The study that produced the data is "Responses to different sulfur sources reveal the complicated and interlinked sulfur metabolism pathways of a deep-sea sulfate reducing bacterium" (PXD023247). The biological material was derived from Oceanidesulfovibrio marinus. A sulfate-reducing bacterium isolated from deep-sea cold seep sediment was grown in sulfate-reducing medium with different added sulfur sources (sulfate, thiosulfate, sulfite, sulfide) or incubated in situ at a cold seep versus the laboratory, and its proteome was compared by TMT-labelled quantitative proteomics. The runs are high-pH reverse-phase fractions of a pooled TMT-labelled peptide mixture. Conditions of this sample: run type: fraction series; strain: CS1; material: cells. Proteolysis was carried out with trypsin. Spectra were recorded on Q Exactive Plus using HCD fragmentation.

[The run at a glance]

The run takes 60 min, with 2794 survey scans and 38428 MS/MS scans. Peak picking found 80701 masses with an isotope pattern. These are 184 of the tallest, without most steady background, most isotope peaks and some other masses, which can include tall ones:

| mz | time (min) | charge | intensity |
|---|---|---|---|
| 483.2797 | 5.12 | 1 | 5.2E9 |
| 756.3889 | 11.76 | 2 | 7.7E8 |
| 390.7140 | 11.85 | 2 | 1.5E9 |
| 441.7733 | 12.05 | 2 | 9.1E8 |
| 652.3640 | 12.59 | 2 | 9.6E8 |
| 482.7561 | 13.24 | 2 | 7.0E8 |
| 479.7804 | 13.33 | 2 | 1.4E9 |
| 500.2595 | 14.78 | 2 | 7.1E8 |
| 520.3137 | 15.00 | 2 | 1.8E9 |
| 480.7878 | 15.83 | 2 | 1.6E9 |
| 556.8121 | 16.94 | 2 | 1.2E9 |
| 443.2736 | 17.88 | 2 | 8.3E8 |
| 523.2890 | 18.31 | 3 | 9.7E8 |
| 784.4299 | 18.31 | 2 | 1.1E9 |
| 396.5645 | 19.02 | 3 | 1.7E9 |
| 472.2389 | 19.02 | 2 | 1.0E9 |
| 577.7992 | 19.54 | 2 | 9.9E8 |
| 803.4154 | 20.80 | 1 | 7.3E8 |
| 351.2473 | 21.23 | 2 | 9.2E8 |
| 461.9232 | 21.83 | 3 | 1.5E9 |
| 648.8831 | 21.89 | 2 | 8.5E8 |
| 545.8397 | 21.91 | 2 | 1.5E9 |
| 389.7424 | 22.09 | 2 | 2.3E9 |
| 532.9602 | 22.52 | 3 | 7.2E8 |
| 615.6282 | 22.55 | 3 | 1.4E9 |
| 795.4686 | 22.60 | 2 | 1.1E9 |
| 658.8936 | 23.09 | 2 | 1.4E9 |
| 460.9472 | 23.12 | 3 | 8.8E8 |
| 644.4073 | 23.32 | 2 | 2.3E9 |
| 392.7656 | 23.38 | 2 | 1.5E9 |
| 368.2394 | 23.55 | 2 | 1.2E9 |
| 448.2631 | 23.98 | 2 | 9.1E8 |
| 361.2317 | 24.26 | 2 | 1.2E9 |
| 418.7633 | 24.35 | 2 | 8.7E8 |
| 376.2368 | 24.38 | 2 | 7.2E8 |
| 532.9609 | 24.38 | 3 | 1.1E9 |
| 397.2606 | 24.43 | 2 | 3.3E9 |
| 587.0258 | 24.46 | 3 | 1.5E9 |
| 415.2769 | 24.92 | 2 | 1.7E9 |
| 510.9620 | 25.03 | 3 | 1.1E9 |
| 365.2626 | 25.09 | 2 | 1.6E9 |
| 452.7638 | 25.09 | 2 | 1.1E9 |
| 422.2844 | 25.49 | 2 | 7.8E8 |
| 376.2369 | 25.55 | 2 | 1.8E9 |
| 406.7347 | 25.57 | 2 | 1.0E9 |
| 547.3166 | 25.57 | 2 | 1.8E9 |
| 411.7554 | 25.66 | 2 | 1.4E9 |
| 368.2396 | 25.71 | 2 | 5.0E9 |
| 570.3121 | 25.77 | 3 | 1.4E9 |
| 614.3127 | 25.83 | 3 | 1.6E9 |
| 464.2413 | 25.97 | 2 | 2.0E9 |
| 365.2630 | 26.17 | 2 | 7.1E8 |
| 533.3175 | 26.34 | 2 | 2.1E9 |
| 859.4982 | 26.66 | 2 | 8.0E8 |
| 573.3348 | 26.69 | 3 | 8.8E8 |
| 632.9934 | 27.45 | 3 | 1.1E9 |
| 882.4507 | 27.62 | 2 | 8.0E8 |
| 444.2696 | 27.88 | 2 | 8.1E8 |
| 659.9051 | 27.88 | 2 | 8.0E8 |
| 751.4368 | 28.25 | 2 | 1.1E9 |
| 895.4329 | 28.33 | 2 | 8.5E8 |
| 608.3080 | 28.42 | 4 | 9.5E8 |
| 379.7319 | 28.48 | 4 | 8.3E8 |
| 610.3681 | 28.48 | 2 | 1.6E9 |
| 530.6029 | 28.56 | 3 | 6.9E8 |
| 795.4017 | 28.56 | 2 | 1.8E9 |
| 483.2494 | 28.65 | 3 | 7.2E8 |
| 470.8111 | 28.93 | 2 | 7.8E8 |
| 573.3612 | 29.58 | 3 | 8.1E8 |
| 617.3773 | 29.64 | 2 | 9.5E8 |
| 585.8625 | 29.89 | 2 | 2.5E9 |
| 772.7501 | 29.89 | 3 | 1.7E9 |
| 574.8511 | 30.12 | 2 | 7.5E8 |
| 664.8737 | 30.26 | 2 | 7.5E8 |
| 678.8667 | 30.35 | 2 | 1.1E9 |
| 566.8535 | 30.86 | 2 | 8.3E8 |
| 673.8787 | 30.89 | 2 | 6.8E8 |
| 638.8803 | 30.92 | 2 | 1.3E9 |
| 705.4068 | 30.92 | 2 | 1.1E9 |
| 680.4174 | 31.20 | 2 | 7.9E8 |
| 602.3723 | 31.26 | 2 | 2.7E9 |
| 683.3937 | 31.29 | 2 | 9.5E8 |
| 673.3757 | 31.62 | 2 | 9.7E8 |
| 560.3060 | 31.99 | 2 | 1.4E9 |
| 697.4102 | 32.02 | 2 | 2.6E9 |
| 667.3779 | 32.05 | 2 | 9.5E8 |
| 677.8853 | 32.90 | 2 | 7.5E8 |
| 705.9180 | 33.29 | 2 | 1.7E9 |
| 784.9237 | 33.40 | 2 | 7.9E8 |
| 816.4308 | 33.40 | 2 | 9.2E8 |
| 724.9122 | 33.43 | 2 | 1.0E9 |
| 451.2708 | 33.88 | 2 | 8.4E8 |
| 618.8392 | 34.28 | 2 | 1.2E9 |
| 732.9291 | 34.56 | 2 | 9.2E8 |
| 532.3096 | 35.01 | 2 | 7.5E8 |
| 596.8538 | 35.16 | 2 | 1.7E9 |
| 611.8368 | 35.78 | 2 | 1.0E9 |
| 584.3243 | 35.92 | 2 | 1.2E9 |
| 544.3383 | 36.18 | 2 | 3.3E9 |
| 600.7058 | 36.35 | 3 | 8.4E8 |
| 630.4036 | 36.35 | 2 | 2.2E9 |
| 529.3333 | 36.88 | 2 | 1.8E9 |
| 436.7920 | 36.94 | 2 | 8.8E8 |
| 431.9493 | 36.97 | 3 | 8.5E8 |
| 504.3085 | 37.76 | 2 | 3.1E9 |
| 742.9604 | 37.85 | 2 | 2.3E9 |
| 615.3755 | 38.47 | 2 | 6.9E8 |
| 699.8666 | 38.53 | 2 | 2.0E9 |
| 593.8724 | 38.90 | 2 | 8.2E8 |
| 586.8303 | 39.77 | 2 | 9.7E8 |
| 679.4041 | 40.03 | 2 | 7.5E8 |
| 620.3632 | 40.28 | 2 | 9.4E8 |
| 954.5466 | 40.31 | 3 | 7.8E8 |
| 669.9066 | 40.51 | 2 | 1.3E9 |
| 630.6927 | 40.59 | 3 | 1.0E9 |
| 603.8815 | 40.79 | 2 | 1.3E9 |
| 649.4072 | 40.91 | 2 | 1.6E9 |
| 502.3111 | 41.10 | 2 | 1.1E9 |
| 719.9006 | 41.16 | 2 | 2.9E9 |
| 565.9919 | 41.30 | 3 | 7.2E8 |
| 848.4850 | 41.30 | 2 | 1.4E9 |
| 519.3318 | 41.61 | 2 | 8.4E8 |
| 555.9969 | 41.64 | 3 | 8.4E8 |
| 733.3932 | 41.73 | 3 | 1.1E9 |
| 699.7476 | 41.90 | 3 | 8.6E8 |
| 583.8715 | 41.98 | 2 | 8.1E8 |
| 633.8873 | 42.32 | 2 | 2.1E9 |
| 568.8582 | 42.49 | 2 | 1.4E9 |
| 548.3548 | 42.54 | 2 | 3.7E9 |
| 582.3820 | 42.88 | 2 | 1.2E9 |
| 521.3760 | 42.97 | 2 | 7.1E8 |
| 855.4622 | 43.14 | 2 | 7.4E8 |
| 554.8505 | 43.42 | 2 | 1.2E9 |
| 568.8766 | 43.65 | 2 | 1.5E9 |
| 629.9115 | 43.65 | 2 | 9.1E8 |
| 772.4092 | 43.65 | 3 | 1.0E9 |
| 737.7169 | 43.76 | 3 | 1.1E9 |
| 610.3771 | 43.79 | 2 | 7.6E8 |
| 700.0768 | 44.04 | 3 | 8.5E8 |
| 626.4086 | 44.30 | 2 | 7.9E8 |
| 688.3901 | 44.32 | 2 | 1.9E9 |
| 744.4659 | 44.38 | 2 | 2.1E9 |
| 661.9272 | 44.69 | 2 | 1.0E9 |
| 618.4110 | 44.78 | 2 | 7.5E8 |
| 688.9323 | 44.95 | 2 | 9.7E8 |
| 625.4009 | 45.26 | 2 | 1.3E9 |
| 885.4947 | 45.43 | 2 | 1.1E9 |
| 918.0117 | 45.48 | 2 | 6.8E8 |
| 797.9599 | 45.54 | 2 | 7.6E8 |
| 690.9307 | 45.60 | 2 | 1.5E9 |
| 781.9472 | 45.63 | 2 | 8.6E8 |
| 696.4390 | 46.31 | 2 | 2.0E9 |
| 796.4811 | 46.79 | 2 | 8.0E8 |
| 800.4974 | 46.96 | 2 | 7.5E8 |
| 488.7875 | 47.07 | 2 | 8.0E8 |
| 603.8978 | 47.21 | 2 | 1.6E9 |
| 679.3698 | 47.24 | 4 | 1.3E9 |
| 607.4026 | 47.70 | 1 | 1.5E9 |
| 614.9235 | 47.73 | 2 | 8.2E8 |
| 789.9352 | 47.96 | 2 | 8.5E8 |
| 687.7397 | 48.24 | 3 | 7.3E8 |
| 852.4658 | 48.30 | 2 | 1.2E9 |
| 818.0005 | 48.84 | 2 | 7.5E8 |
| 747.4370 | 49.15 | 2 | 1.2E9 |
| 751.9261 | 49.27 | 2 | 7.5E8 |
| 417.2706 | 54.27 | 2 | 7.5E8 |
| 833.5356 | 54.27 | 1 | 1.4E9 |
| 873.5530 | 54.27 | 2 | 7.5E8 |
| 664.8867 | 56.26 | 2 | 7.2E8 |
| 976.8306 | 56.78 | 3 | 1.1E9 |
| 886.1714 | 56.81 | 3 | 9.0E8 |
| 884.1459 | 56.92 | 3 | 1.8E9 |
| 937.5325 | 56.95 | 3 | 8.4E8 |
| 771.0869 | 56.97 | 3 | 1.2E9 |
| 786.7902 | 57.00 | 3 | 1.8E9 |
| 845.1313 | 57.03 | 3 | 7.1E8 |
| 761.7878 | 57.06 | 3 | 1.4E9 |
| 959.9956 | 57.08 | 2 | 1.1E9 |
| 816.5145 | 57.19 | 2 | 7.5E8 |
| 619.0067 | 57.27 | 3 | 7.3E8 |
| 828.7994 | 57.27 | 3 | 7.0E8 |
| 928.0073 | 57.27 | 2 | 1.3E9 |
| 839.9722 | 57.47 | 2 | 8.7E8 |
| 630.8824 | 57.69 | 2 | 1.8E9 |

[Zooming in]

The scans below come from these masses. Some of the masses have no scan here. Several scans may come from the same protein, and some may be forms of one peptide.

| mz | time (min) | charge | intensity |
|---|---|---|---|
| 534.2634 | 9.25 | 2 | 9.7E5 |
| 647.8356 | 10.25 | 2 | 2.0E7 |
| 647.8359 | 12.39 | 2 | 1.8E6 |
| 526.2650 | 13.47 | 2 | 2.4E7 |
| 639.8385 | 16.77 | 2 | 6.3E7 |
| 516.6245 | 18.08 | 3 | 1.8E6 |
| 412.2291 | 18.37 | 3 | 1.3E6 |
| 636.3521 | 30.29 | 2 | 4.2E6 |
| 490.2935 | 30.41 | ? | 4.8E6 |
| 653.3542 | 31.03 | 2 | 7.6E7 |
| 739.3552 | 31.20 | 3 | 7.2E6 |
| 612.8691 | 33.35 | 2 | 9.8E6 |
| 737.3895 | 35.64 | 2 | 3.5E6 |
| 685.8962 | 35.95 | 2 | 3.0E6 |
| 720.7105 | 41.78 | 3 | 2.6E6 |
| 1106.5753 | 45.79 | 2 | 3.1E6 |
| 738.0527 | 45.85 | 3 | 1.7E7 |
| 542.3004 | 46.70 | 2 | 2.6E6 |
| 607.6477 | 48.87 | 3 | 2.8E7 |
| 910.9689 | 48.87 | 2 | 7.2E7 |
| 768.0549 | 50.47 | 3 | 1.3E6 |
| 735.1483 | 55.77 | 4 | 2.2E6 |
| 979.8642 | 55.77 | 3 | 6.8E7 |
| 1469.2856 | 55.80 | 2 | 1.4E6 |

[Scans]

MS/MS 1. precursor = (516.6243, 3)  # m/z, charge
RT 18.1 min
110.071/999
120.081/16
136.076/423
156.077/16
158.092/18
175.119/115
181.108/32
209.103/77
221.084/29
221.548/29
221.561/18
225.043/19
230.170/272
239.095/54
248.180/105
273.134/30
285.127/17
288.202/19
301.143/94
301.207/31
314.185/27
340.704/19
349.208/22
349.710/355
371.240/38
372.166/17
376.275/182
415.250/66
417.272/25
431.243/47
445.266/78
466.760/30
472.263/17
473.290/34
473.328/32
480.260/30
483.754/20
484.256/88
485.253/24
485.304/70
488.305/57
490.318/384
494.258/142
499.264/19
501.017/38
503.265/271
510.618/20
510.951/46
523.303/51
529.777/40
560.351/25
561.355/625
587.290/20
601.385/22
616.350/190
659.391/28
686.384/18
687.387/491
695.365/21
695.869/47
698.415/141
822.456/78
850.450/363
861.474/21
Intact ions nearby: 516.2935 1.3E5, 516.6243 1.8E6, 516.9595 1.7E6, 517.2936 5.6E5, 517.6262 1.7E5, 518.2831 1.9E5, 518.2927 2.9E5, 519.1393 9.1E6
Ion assignments: 376.275 -> y1, 490.318 -> y2, 561.355 -> y3, 698.415 -> y4, 349.710 -> y4++, 861.474 -> y5, 431.243 -> y5++, 466.760 -> y6++, 523.303 -> y7++, 301.207 -> b1, 503.265 -> b3, 616.350 -> b4, 687.387 -> b5, 850.450 -> b6, 494.258 -> b7++, 529.777 -> b8++, 473.290 -> y2-NH3, 485.253 -> b3-H2O, 659.391 -> a5, 822.456 -> a6, 510.618 -> prec-H2O+++, 510.951 -> prec-NH3+++, 181.108 -> internal HA-CO, 209.103 -> internal HA, 372.166 -> internal AYH, 110.071 -> imm. H, 136.076 -> imm. Y, 230.170 -> whole tag
Suggested sequence: (tmt)-ASDIAYHANK(tmt)
Match probability: 99%
Source protein: Arginine--tRNA ligase (argS, A0ABX6NAA8)

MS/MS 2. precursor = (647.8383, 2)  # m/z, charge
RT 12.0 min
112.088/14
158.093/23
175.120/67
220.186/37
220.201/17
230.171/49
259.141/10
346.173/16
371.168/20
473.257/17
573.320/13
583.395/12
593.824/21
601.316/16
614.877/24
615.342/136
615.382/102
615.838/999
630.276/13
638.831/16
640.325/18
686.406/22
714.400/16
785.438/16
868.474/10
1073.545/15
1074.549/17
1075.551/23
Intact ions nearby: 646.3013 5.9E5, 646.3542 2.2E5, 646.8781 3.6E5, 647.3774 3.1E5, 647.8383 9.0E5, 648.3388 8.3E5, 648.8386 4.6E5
Ion assignments: 175.120 -> y1, 473.257 -> b3, 601.316 -> b4, 714.400 -> b5, 785.438 -> b6, 158.093 -> y1-NH3, 259.141 -> y2-NH3, 346.173 -> y3-NH3, 868.474 -> b7-CH4SO, 573.320 -> a4, 686.406 -> a5, 615.838 -> prec-CH4SO++, 638.831 -> prec-H2O++, 112.088 -> imm. R-NH3, 230.171 -> whole tag
Suggested sequence: (tmt)-GGEQIAM(ox)STR
Match probability: 90%
Source protein: Arginine--tRNA ligase (argS, A0ABX6NAA8)

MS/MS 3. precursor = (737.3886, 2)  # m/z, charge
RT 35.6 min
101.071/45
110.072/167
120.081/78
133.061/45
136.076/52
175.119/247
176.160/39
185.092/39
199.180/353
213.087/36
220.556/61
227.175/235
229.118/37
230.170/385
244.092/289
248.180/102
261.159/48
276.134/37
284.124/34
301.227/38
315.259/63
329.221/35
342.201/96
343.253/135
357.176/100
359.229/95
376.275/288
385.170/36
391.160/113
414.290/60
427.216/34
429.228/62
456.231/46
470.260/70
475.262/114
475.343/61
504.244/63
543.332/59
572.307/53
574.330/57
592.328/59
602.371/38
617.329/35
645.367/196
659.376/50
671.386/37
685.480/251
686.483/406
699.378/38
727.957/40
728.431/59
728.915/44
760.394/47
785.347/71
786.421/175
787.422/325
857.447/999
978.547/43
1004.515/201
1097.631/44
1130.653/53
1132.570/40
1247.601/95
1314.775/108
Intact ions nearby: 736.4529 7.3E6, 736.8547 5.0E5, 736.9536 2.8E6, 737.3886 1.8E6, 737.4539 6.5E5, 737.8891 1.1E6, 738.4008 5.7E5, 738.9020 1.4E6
Ion assignments: 175.119 -> y1, 475.262 -> y5, 574.330 -> y6, 645.367 -> y7, 760.394 -> y8, 857.447 -> y9, 429.228 -> y9++, 1004.515 -> y10, 1132.570 -> y11, 1247.601 -> y12, 227.175 -> b2, 342.201 -> b3, 470.260 -> b4, 617.329 -> b5, 199.180 -> a2, 284.124 -> internal PDA, 357.176 -> internal LDQ, 391.160 -> internal DQF, 504.244 -> internal LDQF, 101.071 -> imm. Q, 120.081 -> imm. F
Suggested sequence: LLDQFPDAVSAAAR
Match probability: 99%
Source protein: Arginine--tRNA ligase (argS, A0ABX6NAA8)

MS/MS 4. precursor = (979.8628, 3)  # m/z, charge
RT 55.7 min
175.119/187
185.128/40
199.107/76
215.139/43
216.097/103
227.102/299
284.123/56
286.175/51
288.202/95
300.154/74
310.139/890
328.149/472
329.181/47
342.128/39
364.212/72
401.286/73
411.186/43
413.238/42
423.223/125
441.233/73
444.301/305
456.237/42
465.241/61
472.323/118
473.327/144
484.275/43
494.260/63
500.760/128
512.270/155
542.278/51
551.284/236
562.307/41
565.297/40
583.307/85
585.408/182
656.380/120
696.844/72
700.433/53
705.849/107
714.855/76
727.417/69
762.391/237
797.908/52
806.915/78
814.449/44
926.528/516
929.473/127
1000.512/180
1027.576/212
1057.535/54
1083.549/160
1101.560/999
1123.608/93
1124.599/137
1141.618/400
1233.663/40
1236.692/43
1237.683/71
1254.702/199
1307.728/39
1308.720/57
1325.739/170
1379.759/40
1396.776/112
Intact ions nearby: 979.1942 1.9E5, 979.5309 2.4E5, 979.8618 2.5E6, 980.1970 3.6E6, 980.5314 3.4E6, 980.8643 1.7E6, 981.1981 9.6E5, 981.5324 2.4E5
Ion assignments: 175.119 -> y1, 288.202 -> y2, 401.286 -> y3, 472.323 -> y4, 585.408 -> y5, 700.433 -> y6, 926.528 -> y8, 1027.576 -> y9, 1141.618 -> y10, 1254.702 -> y11, 1325.739 -> y12, 1396.776 -> y13, 444.301 -> b2, 656.380 -> b4, 727.417 -> b5, 814.449 -> b6, 929.473 -> b7, 1000.512 -> b8, 1101.560 -> b9, 1123.608 -> y10-H2O, 1124.599 -> y10-NH3, 562.307 -> y10-H2O++, 1236.692 -> y11-H2O, 1237.683 -> y11-NH3, 1307.728 -> y12-H2O, 1308.720 -> y12-NH3, 1379.759 -> y13-NH3, 1083.549 -> b9-H2O, 185.128 -> internal LA, 199.107 -> internal TP, 215.139 -> internal TL, 216.097 -> internal NT, 227.102 -> internal PE, 284.123 -> internal PDA, 286.175 -> internal TLA, 300.154 -> internal DIA, 310.139 -> internal TPE-H2O, 328.149 -> internal TPE, 329.181 -> internal LNT, 342.128 -> internal PED, 413.238 -> internal DIAL, 441.233 -> internal PETL, 512.270 -> internal PETLA, 583.307 -> internal PETLAA
Suggested sequence: (tmt)-TIPDASDATPETLAALNTPEDIALLR
Match probability: 99%
Source protein: Arginine--tRNA ligase (argS, A0ABX6NAA8)

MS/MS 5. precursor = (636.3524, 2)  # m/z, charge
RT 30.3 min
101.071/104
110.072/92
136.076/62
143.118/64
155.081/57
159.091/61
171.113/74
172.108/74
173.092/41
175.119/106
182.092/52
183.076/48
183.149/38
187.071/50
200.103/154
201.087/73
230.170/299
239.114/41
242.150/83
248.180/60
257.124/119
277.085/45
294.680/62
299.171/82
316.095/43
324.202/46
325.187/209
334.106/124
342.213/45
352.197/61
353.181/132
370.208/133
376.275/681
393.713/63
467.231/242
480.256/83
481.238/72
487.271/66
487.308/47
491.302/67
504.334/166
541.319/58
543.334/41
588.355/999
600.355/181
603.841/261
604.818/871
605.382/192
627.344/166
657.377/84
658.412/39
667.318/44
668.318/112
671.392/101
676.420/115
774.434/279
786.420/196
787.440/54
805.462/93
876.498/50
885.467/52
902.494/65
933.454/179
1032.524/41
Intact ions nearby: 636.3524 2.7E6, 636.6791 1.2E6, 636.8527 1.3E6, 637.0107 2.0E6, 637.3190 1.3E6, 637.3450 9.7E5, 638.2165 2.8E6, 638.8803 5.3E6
Ion assignments: 376.275 -> y1, 491.302 -> y2, 588.355 -> y3, 774.434 -> y4, 902.494 -> y5, 200.103 -> b2, 257.124 -> b3, 370.208 -> b4, 885.467 -> y5-NH3, 182.092 -> b2-H2O, 183.076 -> b2-NH3, 239.114 -> b3-H2O, 352.197 -> b4-H2O, 353.181 -> b4-NH3, 480.256 -> b5-H2O, 481.238 -> b5-NH3, 667.318 -> b6-NH3, 101.071 -> a1, 172.108 -> a2, 342.213 -> a4, 627.344 -> prec-H2O++, 143.118 -> internal GL-CO, 171.113 -> internal GL, 242.150 -> internal LQ, 299.171 -> internal GLQ, 159.091 -> imm. W, 230.170 -> whole tag
Suggested sequence: QAGLQWPDK(tmt)
Match probability: 99%
Source protein: Arginine--tRNA ligase (argS, A0ABX6NAA8)

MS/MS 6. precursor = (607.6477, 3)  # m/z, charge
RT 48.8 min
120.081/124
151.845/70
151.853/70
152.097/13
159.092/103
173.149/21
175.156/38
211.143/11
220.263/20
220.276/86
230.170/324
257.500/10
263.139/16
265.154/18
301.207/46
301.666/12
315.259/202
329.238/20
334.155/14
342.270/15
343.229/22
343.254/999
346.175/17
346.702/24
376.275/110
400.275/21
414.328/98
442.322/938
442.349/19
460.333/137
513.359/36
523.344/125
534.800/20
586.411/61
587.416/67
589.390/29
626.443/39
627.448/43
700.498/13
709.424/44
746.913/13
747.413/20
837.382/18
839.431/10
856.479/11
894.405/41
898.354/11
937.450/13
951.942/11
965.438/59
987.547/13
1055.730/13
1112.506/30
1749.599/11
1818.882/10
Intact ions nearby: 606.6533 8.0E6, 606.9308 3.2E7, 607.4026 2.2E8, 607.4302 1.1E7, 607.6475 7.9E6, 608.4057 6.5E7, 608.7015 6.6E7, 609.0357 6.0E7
Ion assignments: 376.275 -> y1, 523.344 -> y2, 709.424 -> y3, 301.207 -> b1, 837.382 -> b5, 894.405 -> b6, 965.438 -> b7, 1112.506 -> b8, 346.702 -> y3-NH3++, 937.450 -> a7, 120.081 -> imm. F, 159.092 -> imm. W, 230.170 -> whole tag
Suggested sequence: (tmt)-AYEEDGAFWFK(tmt)
Match probability: 99%
Source protein: Arginine--tRNA ligase (argS, A0ABX6NAA8)

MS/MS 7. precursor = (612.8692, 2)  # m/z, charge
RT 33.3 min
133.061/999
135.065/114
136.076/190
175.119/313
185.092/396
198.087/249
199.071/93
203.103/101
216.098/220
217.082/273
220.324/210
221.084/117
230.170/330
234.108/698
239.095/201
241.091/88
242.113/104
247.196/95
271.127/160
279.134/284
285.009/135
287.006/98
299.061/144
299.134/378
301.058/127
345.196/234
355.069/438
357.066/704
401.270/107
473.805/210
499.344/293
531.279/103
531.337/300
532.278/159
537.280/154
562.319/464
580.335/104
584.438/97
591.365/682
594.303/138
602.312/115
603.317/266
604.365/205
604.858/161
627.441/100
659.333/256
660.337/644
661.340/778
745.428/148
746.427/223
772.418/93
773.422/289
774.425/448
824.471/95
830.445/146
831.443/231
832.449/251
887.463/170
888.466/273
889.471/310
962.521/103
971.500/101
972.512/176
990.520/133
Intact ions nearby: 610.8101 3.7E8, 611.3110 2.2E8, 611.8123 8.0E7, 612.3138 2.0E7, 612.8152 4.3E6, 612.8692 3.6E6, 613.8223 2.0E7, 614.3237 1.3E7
Ion assignments: none made
Suggested sequence: unassigned

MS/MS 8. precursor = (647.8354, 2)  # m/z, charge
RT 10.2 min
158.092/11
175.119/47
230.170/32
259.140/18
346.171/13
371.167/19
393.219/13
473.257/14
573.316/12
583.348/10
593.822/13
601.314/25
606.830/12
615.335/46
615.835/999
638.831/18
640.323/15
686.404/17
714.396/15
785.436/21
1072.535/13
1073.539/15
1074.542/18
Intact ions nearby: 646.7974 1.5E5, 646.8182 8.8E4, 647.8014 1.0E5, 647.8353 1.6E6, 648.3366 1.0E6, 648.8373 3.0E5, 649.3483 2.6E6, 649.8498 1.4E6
The same precursor as scan 2, but 2 min earlier. Shared peaks include scan 2's b3, b4, b5, b6 and y1.
Ion assignments: 175.119 -> y1, 473.257 -> b3, 601.314 -> b4, 714.396 -> b5, 785.436 -> b6, 158.092 -> y1-NH3, 259.140 -> y2-NH3, 346.171 -> y3-NH3, 573.316 -> a4, 686.404 -> a5, 615.835 -> prec-CH4SO++, 638.831 -> prec-H2O++, 230.170 -> whole tag
Suggested sequence: (tmt)-GGEQIAM(ox)STR
Match probability: 90%
Source protein: Arginine--tRNA ligase (argS, A0ABX6NAA8)

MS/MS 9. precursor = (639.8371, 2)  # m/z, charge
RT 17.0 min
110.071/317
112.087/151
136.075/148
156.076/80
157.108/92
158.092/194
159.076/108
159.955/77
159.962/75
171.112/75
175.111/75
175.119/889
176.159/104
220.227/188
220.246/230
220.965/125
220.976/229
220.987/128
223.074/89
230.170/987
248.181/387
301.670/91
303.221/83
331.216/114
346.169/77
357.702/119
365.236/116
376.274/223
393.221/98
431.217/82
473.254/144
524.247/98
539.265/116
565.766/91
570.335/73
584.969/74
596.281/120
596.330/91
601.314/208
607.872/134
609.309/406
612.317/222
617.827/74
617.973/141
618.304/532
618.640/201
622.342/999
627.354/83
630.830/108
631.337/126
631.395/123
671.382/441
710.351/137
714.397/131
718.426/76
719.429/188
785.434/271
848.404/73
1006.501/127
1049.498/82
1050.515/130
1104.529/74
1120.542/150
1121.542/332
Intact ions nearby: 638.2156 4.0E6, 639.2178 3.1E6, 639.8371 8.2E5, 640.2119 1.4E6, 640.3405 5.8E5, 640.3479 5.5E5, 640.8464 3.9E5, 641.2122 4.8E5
Against scan 8, the neutral mass is about 16.00 Da lighter. The peaks in common include that scan's b3, b4, b5, b6 and y1.
Ion assignments: 175.119 -> y1, 473.254 -> b3, 601.314 -> b4, 714.397 -> b5, 785.434 -> b6, 157.108 -> y1-H2O, 158.092 -> y1-NH3, 346.169 -> y3-NH3, 630.830 -> prec-H2O++, 112.087 -> imm. R-NH3, 230.170 -> whole tag, 631.337 -> prec-H2O++ iso1
Suggested sequence: (tmt)-GGEQIAMSTR
Match probability: 99%
Source protein: Arginine--tRNA ligase (argS, A0ABX6NAA8)

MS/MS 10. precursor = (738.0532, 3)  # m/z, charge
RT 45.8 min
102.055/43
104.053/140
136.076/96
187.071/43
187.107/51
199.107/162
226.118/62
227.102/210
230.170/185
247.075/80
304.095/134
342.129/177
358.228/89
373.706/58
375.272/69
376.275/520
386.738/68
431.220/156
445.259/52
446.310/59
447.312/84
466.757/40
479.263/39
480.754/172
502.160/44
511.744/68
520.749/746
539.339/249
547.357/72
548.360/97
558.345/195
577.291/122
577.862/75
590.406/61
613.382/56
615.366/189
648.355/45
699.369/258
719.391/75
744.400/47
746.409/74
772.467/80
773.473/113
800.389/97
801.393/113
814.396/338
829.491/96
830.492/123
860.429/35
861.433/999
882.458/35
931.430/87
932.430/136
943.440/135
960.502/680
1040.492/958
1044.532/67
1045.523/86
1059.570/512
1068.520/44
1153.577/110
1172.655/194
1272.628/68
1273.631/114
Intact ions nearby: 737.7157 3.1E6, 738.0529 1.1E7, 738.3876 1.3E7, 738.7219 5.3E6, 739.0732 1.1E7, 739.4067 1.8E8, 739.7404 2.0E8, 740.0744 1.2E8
Ion assignments: 376.275 -> y1, 539.339 -> y2, 699.369 -> y3, 814.396 -> y4, 943.440 -> y5, 1040.492 -> y6, 520.749 -> y6++, 1153.577 -> y7, 577.291 -> y7++, 358.228 -> b1, 445.259 -> b2, 558.345 -> b3, 615.366 -> b4, 746.409 -> b5, 861.433 -> b6, 960.502 -> b7, 1059.570 -> b8, 1172.655 -> b9, 511.744 -> y6-H2O++, 199.107 -> internal PE-CO, 227.102 -> internal PE, 247.075 -> internal MD, 304.095 -> internal GMD, 342.129 -> internal PED, 502.160 -> internal PEDC(cam), 102.055 -> imm. E, 104.053 -> imm. M, 136.076 -> imm. Y, 230.170 -> whole tag
Suggested sequence: (tmt)-QSLGMDVVLPEDC(cam)YK(tmt)
Match probability: 99%
Source protein: Arginine--tRNA ligase (argS, A0ABX6NAA8)

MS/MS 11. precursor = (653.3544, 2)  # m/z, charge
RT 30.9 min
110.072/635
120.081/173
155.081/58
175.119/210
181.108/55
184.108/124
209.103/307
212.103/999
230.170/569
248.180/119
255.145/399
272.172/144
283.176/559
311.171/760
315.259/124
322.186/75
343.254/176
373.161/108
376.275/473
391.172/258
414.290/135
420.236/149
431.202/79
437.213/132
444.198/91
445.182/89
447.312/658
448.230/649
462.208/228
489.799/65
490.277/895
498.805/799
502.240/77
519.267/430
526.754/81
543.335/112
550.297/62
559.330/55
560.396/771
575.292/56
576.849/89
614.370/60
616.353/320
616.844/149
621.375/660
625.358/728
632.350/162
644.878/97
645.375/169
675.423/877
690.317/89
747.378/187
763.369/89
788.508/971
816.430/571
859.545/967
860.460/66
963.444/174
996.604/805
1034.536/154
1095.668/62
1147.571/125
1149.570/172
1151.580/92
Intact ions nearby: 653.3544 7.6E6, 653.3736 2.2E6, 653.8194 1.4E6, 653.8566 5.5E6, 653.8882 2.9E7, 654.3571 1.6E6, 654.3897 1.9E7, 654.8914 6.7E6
Ion assignments: 175.119 -> y1, 272.172 -> y2, 490.277 -> y4, 763.369 -> y7, 963.444 -> y9, 343.254 -> b1, 414.290 -> b2, 543.335 -> b3, 614.370 -> b4, 816.430 -> b6, 1034.536 -> b8, 255.145 -> y2-NH3, 315.259 -> a1, 120.081 -> imm. F, 230.170 -> whole tag
Suggested sequence: (tmt)-LAEASDFAPR
Match probability: 99%
Source protein: J domain-containing protein (DQK91_14940, A0A6P1ZGH8)

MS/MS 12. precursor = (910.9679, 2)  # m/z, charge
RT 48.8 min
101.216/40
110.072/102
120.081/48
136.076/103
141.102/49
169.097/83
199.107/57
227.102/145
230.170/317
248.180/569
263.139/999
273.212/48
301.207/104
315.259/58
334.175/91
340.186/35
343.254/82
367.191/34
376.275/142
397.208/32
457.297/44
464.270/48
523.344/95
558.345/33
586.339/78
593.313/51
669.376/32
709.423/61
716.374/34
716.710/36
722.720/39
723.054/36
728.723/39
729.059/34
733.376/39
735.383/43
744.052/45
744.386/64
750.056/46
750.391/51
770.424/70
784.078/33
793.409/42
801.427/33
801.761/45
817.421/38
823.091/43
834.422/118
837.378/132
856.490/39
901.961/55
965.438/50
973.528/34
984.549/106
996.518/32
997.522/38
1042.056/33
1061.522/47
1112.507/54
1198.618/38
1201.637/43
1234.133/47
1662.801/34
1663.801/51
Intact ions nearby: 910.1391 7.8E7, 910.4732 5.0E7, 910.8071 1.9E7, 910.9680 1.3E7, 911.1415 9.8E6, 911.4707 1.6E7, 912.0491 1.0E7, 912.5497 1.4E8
Same neutral mass as scan 6, in a different charge state and at about the same time. The peaks in common include scan 6's b1, b5, b7, b8, y1, y2 and y3.
Ion assignments: 376.275 -> y1, 523.344 -> y2, 709.423 -> y3, 856.490 -> y4, 984.549 -> y6, 301.207 -> b1, 464.270 -> b2, 593.313 -> b3, 837.378 -> b5, 965.438 -> b7, 1112.507 -> b8, 273.212 -> a1, 901.961 -> prec-H2O++, 120.081 -> imm. F, 136.076 -> imm. Y, 230.170 -> whole tag
Suggested sequence: (tmt)-AYEEDGAFWFK(tmt)
Match probability: 99%
Source protein: Arginine--tRNA ligase (argS, A0ABX6NAA8)

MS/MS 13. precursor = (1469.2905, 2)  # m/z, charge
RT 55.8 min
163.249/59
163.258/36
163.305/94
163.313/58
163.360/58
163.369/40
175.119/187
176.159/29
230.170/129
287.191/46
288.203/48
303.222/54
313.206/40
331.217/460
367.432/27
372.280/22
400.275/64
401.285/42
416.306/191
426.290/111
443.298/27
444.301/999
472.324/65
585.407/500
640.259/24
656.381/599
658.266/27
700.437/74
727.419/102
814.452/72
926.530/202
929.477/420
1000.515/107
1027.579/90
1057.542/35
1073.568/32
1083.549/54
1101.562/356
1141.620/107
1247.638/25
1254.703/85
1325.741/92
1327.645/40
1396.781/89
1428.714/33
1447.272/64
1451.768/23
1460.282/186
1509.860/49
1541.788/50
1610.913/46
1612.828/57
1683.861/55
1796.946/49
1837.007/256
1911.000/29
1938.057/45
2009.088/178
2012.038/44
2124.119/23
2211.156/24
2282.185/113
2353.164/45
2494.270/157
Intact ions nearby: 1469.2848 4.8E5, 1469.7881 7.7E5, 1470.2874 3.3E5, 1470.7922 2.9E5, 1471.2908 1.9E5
The same neutral mass as scan 4, at another charge and at about the same time. Recurring here: that scan's y5, y6, y8, y9, y10, y11, y12 and y13.
Ion assignments: 175.119 -> y1, 288.203 -> y2, 401.285 -> y3, 472.324 -> y4, 585.407 -> y5, 700.437 -> y6, 926.530 -> y8, 1027.579 -> y9, 1141.620 -> y10, 1254.703 -> y11, 1325.741 -> y12, 1396.781 -> y13, 1509.860 -> y14, 1610.913 -> y15, 1837.007 -> y17, 1938.057 -> y18, 2009.088 -> y19, 2124.119 -> y20, 2211.156 -> y21, 2282.185 -> y22, 2494.270 -> y24, 1247.638 -> y24++, 331.217 -> b1, 444.301 -> b2, 656.381 -> b4, 727.419 -> b5, 814.452 -> b6, 929.477 -> b7, 1000.515 -> b8, 1101.562 -> b9, 1428.714 -> b12, 1541.788 -> b13, 1612.828 -> b14, 1683.861 -> b15, 1796.946 -> b16, 1911.000 -> b17, 2012.038 -> b18, 2353.164 -> b21, 426.290 -> b2-H2O, 1083.549 -> b9-H2O, 303.222 -> a1, 416.306 -> a2, 1073.568 -> a9, 1460.282 -> prec-H2O++, 230.170 -> whole tag
Suggested sequence: (tmt)-TIPDASDATPETLAALNTPEDIALLR
Match probability: 99%
Source protein: Arginine--tRNA ligase (argS, A0ABX6NAA8)

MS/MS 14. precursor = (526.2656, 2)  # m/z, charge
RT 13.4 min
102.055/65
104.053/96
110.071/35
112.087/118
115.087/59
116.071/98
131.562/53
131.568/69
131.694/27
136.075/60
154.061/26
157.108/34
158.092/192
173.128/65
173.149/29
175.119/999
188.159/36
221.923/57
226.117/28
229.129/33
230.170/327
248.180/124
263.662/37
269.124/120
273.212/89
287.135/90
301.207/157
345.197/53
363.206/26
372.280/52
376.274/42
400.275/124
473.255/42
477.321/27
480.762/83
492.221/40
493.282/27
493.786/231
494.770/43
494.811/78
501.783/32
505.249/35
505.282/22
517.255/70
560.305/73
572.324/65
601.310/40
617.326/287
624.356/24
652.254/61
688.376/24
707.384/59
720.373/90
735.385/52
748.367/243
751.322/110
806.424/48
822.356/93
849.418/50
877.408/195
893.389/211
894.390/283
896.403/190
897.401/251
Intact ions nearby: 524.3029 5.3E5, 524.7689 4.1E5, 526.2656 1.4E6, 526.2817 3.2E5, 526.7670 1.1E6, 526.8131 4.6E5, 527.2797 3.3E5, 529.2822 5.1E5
Ion assignments: 175.119 -> y1, 492.221 -> y4, 652.254 -> y5, 751.322 -> y6, 301.207 -> b1, 400.275 -> b2, 560.305 -> b3, 617.326 -> b4, 748.367 -> b5, 877.408 -> b6, 157.108 -> y1-H2O, 158.092 -> y1-NH3, 287.135 -> y2-NH3, 273.212 -> a1, 372.280 -> a2, 720.373 -> a5, 849.418 -> a6, 517.255 -> prec-H2O++, 102.055 -> imm. E, 104.053 -> imm. M, 112.087 -> imm. R-NH3, 230.170 -> whole tag
Suggested sequence: (tmt)-AVC(cam)GMER
Match probability: 99%
Source protein: Glycosyltransferase family 4 protein (E8L03_13050, A0ABX6NJA2)

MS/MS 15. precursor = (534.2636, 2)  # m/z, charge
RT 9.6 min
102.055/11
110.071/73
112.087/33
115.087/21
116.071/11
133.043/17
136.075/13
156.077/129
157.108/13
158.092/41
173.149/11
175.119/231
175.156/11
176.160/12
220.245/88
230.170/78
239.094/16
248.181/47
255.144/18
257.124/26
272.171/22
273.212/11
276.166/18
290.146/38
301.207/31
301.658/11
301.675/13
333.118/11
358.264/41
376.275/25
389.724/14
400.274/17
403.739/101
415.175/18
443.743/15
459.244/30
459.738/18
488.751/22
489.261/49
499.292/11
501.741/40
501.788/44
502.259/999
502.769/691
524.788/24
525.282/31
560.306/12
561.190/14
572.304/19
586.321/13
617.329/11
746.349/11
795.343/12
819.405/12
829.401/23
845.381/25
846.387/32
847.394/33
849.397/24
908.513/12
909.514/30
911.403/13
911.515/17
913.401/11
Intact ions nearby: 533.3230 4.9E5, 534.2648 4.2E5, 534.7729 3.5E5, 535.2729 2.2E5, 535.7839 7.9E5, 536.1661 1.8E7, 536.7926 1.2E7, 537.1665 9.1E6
Relative to scan 14, this peptide measures about 16.00 Da heavier. Shared peaks include scan 14's b1, b2, b3, b4 and y1.
Ion assignments: 175.119 -> y1, 301.207 -> b1, 400.274 -> b2, 560.306 -> b3, 617.329 -> b4, 157.108 -> y1-H2O, 158.092 -> y1-NH3, 746.349 -> b5-H2O, 829.401 -> b6-CH4SO, 273.212 -> a1, 502.259 -> prec-CH4SO++, 102.055 -> imm. E, 112.087 -> imm. R-NH3, 133.043 -> imm. C(cam), 230.170 -> whole tag
Suggested sequence: (tmt)-AVC(cam)GM(ox)ER
Match probability: 90%
Source protein: Glycosyltransferase family 4 protein (E8L03_13050, A0ABX6NJA2)

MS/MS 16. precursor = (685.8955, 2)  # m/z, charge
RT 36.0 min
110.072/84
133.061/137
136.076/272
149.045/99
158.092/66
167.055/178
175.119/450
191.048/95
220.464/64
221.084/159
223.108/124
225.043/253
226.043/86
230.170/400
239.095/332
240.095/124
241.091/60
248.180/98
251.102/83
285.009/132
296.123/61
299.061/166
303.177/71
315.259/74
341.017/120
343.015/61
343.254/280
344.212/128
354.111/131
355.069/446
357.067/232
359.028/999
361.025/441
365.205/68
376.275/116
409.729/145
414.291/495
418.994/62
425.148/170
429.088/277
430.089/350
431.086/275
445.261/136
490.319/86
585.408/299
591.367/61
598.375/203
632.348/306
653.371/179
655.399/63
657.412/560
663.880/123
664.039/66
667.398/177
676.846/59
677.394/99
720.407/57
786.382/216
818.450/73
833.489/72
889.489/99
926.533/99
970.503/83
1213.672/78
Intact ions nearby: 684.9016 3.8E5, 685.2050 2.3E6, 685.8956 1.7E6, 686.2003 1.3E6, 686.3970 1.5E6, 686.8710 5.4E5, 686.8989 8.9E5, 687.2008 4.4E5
Against scan 13, this peptide measures about 1566.79 Da lighter. The peaks in common include that scan's y1, y5 and y8. Shifted by that mass: scan 13's b17 to 344.212 (b1 here), b21 to 786.382 (b5 here).
Ion assignments: 175.119 -> y1, 585.408 -> y5, 926.533 -> y8, 344.212 -> b1, 445.261 -> b2, 786.382 -> b5, 970.503 -> b7, 158.092 -> y1-NH3, 230.170 -> whole tag
Suggested sequence: (tmt)-NTPEDIALLR
Match probability: 70%
Source protein: Arginine--tRNA ligase (argS, A0ABX6NAA8), if the peptide is right

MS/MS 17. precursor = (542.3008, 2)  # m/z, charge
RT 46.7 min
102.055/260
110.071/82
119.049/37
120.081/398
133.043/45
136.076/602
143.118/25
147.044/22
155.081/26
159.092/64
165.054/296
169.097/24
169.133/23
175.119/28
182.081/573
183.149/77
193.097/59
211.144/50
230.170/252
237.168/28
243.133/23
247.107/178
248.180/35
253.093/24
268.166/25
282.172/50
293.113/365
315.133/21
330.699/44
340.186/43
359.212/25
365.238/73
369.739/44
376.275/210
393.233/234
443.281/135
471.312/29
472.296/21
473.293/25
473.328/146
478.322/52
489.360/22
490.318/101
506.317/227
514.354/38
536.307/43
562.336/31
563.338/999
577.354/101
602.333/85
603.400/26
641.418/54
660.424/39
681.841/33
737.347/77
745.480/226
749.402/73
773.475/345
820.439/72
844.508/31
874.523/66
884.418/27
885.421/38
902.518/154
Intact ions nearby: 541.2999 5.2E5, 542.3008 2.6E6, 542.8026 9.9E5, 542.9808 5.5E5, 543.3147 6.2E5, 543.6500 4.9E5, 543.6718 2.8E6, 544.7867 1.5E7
Ion assignments: 182.081 -> y1, 393.233 -> b1, 506.317 -> b2, 563.338 -> b3, 773.475 -> b5, 902.518 -> b6, 293.113 -> y2-H2O, 365.238 -> a1, 478.322 -> a2, 745.480 -> a5, 874.523 -> a6, 155.081 -> internal GP, 183.149 -> internal PL-CO, 211.144 -> internal PL, 243.133 -> internal LE, 268.166 -> internal IGP, 340.186 -> internal PLE, 102.055 -> imm. E, 136.076 -> imm. Y, 230.170 -> whole tag
Suggested sequence: (tmt)-YIGPLEY
Match probability: 95%
Source protein: Glycosyltransferase family 4 protein (E8L03_13050, A0ABX6NJA2)

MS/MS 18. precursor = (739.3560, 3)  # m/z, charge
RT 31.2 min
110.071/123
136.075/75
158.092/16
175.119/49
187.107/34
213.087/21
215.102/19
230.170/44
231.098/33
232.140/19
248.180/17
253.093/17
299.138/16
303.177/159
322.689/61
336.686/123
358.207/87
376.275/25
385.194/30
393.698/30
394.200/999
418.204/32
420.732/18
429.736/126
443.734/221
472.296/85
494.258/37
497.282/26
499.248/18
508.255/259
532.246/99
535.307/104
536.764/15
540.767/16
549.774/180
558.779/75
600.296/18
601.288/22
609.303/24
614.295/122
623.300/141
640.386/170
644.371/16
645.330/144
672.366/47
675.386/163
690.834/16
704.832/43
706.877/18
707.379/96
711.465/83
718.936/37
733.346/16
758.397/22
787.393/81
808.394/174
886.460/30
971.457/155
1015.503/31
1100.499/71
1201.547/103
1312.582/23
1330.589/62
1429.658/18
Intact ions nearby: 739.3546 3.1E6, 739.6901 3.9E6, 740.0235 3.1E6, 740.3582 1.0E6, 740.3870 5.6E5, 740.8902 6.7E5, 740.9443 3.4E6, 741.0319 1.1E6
Ion assignments: 175.119 -> y1, 232.140 -> y2, 303.177 -> y3, 418.204 -> y4, 532.246 -> y5, 645.330 -> y6, 808.394 -> y7, 971.457 -> y8, 1100.499 -> y9, 1201.547 -> y10, 1330.589 -> y11, 1429.658 -> y12, 535.307 -> b3, 672.366 -> b4, 336.686 -> b4++, 787.393 -> b5, 394.200 -> b5++, 886.460 -> b6, 443.734 -> b6++, 1015.503 -> b7, 508.255 -> b7++, 558.779 -> b8++, 623.300 -> b9++, 704.832 -> b10++, 158.092 -> y1-NH3, 1312.582 -> y11-H2O, 385.194 -> b5-H2O++, 499.248 -> b7-H2O++, 549.774 -> b8-H2O++, 614.295 -> b9-H2O++, 644.371 -> a4, 733.346 -> prec-H2O+++, 187.107 -> internal DV-CO, 213.087 -> internal ET-H2O, 215.102 -> internal DV, 231.098 -> internal ET, 253.093 -> internal HD, 110.071 -> imm. H, 136.075 -> imm. Y, 230.170 -> whole tag
Suggested sequence: (tmt)-FTGHDVETEYYLNDAGR
Match probability: 99%
Source protein: Arginine--tRNA ligase (argS, A0ABX6NAA8)

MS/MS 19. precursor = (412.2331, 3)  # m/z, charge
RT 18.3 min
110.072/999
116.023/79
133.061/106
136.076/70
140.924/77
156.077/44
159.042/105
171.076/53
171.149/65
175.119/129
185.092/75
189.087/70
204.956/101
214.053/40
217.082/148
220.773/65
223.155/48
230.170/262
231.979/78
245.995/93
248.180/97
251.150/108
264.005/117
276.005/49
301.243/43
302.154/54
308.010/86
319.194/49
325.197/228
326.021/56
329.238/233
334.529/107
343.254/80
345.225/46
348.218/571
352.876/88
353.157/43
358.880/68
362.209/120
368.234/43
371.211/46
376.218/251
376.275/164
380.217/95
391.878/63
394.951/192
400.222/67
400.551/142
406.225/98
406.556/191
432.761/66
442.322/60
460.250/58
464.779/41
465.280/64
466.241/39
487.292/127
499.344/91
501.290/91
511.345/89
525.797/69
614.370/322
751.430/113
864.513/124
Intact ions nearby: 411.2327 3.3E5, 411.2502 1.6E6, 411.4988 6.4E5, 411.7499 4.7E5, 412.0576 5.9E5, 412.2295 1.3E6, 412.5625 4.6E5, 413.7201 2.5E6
Ion assignments: none made
Suggested sequence: no confident match

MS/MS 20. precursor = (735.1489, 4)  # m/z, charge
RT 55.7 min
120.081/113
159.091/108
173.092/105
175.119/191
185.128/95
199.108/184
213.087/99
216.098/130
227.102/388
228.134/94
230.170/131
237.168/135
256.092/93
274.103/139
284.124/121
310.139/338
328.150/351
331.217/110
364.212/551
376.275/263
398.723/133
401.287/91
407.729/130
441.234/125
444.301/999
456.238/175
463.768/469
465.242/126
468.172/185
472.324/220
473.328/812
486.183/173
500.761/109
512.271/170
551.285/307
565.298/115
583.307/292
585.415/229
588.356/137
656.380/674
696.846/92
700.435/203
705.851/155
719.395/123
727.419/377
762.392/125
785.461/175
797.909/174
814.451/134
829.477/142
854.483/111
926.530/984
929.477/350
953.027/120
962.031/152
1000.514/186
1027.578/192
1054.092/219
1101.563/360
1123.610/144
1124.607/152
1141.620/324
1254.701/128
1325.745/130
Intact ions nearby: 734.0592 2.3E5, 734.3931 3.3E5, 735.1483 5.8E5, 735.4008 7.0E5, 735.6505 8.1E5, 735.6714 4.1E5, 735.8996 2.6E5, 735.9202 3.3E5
The same neutral mass as scan 13, at another charge and at about the same time. The peaks in common include scan 13's y3, y4, y6, y8, y9, y10, y11 and y12.
Ion assignments: 175.119 -> y1, 401.287 -> y3, 472.324 -> y4, 700.435 -> y6, 829.477 -> y7, 926.530 -> y8, 463.768 -> y8++, 1027.578 -> y9, 1141.620 -> y10, 1254.701 -> y11, 1325.745 -> y12, 331.217 -> b1, 444.301 -> b2, 656.380 -> b4, 727.419 -> b5, 814.451 -> b6, 929.477 -> b7, 1000.514 -> b8, 1101.563 -> b9, 1123.610 -> y10-H2O, 173.092 -> internal AT, 185.128 -> internal LA, 199.108 -> internal TP, 213.087 -> internal PD, 216.098 -> internal NT, 227.102 -> internal PE, 228.134 -> internal LN, 256.092 -> internal DAS-H2O, 274.103 -> internal DAS, 284.124 -> internal PDA, 310.139 -> internal TPE-H2O, 328.150 -> internal TPE, 441.234 -> internal PETL, 486.183 -> internal PDASD, 512.271 -> internal PETLA, 583.307 -> internal PETLAA, 230.170 -> whole tag, 1124.607 -> y10-H2O iso1
Suggested sequence: (tmt)-TIPDASDATPETLAALNTPEDIALLR
Match probability: 99%
Source protein: Arginine--tRNA ligase (argS, A0ABX6NAA8)

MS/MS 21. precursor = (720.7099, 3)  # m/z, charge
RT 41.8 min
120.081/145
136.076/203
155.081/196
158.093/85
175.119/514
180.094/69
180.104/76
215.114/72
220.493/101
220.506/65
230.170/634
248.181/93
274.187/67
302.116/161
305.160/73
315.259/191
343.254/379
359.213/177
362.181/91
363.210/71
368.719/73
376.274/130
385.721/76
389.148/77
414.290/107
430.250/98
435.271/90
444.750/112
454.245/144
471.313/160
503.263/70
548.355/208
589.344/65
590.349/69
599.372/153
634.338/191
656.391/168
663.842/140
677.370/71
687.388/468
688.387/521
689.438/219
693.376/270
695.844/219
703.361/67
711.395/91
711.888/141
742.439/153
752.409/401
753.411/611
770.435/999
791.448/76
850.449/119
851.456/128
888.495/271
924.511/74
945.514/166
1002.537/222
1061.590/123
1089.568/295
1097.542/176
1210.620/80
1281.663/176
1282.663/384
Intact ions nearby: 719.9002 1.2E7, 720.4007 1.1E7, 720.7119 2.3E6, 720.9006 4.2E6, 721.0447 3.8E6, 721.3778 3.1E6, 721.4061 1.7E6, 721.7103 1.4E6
Ion assignments: 175.119 -> y1, 435.271 -> y3, 548.355 -> y4, 888.495 -> y8, 444.750 -> y8++, 945.514 -> y9, 1002.537 -> y10, 1089.568 -> y11, 695.844 -> y14++, 343.254 -> b1, 414.290 -> b2, 471.313 -> b3, 599.372 -> b4, 656.391 -> b5, 770.435 -> b6, 924.511 -> b8, 158.093 -> y1-NH3, 663.842 -> y14-CH4SO++, 753.411 -> b6-NH3, 315.259 -> a1, 742.439 -> a6, 155.081 -> internal PG, 302.116 -> internal PGM(ox), 389.148 -> internal PGM(ox)S, 120.081 -> imm. F, 230.170 -> whole tag
Suggested sequence: (tmt)-LAGQGNPGM(ox)SGGPAGDLFLR
Match probability: 99%
Source protein: J domain-containing protein (DQK91_14940, A0A6P1ZGH8)
Further peaks fit a co-eluting peptide: (tmt)-IQTDYPIFGR (2+), giving 589.344 -> y5, 687.388 -> b4, 752.409 -> y6, 850.449 -> b5

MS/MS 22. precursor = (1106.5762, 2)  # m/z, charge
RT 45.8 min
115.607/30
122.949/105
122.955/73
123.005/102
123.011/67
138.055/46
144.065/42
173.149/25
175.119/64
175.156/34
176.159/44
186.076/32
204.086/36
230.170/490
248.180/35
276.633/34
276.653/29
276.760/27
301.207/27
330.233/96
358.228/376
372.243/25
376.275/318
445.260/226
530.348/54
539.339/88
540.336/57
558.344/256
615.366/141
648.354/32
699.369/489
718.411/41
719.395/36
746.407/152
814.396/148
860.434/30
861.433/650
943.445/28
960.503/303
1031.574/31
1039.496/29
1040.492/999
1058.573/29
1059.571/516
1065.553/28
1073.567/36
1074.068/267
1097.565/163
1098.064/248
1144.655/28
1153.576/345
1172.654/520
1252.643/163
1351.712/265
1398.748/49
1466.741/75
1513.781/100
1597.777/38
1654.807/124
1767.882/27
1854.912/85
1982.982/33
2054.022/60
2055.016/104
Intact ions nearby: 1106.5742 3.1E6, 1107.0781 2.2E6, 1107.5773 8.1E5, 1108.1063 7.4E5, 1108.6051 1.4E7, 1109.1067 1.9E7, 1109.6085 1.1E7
Same neutral mass as scan 10, in a different charge state and at about the same time. Recurring here: scan 10's b9, y1, y2, y3, y4, y5, y6 and y7.
Ion assignments: 376.275 -> y1, 539.339 -> y2, 699.369 -> y3, 814.396 -> y4, 943.445 -> y5, 1040.492 -> y6, 1153.576 -> y7, 1252.643 -> y8, 1351.712 -> y9, 1466.741 -> y10, 1597.777 -> y11, 1654.807 -> y12, 1767.882 -> y13, 1854.912 -> y14, 358.228 -> b1, 445.260 -> b2, 558.344 -> b3, 615.366 -> b4, 746.407 -> b5, 861.433 -> b6, 960.503 -> b7, 1059.571 -> b8, 1172.654 -> b9, 1398.748 -> b11, 1513.781 -> b12, 540.336 -> b3-H2O, 330.233 -> a1, 530.348 -> a3, 718.411 -> a5, 1031.574 -> a8, 1144.655 -> a9, 1097.565 -> prec-H2O++, 1098.064 -> prec-NH3++, 230.170 -> whole tag
Suggested sequence: (tmt)-QSLGMDVVLPEDC(cam)YK(tmt)
Match probability: 99%
Source protein: Arginine--tRNA ligase (argS, A0ABX6NAA8)

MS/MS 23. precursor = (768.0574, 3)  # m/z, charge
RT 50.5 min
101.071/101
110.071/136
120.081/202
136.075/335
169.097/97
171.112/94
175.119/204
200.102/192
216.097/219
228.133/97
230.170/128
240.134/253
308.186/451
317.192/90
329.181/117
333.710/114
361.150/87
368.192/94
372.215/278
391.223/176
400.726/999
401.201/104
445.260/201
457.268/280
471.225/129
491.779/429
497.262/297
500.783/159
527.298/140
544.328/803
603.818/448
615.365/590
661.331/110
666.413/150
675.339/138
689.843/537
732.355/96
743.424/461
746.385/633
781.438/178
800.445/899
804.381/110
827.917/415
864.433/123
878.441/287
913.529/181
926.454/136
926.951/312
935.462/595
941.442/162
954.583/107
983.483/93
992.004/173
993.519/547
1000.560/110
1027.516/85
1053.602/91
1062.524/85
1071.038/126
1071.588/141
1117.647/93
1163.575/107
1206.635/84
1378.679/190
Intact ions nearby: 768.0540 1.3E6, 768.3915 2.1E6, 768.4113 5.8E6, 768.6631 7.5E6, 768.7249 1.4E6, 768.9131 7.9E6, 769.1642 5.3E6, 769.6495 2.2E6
Ion assignments: 175.119 -> y1, 317.192 -> y3, 675.339 -> y7, 804.381 -> y8, 941.442 -> y9, 471.225 -> y9++, 864.433 -> b6, 1163.575 -> b9, 110.071 -> imm. H, 120.081 -> imm. F, 230.170 -> whole tag
Suggested sequence: (tmt)-AGEFETLADVVHEVGSDAAR
Match probability: 90%
Source protein: Arginine--tRNA ligase (argS, A0ABX6NAA8)

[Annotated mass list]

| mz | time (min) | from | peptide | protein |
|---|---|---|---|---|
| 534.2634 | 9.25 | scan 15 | (tmt)-AVC(cam)GM(ox)ER | Glycosyltransferase family 4 protein (A0ABX6NJA2) |
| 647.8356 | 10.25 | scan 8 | (tmt)-GGEQIAM(ox)STR | argS |
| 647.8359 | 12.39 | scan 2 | (tmt)-GGEQIAM(ox)STR | argS |
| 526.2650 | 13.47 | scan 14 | (tmt)-AVC(cam)GMER | Glycosyltransferase family 4 protein (A0ABX6NJA2) |
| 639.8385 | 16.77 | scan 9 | (tmt)-GGEQIAMSTR | argS |
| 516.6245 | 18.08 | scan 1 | (tmt)-ASDIAYHANK(tmt) | argS |
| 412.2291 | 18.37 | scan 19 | unassigned | - |
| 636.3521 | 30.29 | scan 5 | QAGLQWPDK(tmt) | argS |
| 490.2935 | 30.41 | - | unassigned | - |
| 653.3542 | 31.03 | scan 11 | (tmt)-LAEASDFAPR | J domain-containing protein (A0A6P1ZGH8) |
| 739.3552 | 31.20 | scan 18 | (tmt)-FTGHDVETEYYLNDAGR | argS |
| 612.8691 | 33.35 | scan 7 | unassigned | - |
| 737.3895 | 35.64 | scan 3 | LLDQFPDAVSAAAR | argS |
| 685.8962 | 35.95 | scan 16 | (tmt)-NTPEDIALLR (uncertain) | argS, if the peptide is right |
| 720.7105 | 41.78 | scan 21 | (tmt)-LAGQGNPGM(ox)SGGPAGDLFLR | J domain-containing protein (A0A6P1ZGH8) |
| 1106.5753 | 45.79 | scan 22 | (tmt)-QSLGMDVVLPEDC(cam)YK(tmt) | argS |
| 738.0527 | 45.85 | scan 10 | (tmt)-QSLGMDVVLPEDC(cam)YK(tmt) | argS |
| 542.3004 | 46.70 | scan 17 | (tmt)-YIGPLEY | Glycosyltransferase family 4 protein (A0ABX6NJA2) |
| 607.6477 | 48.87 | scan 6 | (tmt)-AYEEDGAFWFK(tmt) | argS |
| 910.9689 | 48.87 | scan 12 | (tmt)-AYEEDGAFWFK(tmt) | argS |
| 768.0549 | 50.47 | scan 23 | (tmt)-AGEFETLADVVHEVGSDAAR | argS |
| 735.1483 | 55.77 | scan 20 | (tmt)-TIPDASDATPETLAALNTPEDIALLR | argS |
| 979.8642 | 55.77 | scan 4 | (tmt)-TIPDASDATPETLAALNTPEDIALLR | argS |
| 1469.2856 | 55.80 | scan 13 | (tmt)-TIPDASDATPETLAALNTPEDIALLR | argS |

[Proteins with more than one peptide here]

- Scans 1, 2, 3, 4, 5, 6, 8, 9, 10, 12, 13, 18, 20, 22 and 23: 9 peptides of Arginine--tRNA ligase (argS, A0ABX6NAA8). These scans cover residues 17-25, 150-166, 181-195, 283-293, 316-325, 375-404 and 455-494 of its 559 residues. Scan 16 may belong here too.
- Scans 11 and 21: 2 peptides of J domain-containing protein (DQK91_14940, A0A6P1ZGH8). These scans cover residues 206-225 and 320-329 of its 330 residues.
- Scans 14, 15 and 17: 2 peptides of Glycosyltransferase family 4 protein (E8L03_13050, A0ABX6NJA2). These scans cover residues 209-215 and 286-292 of its 321 residues.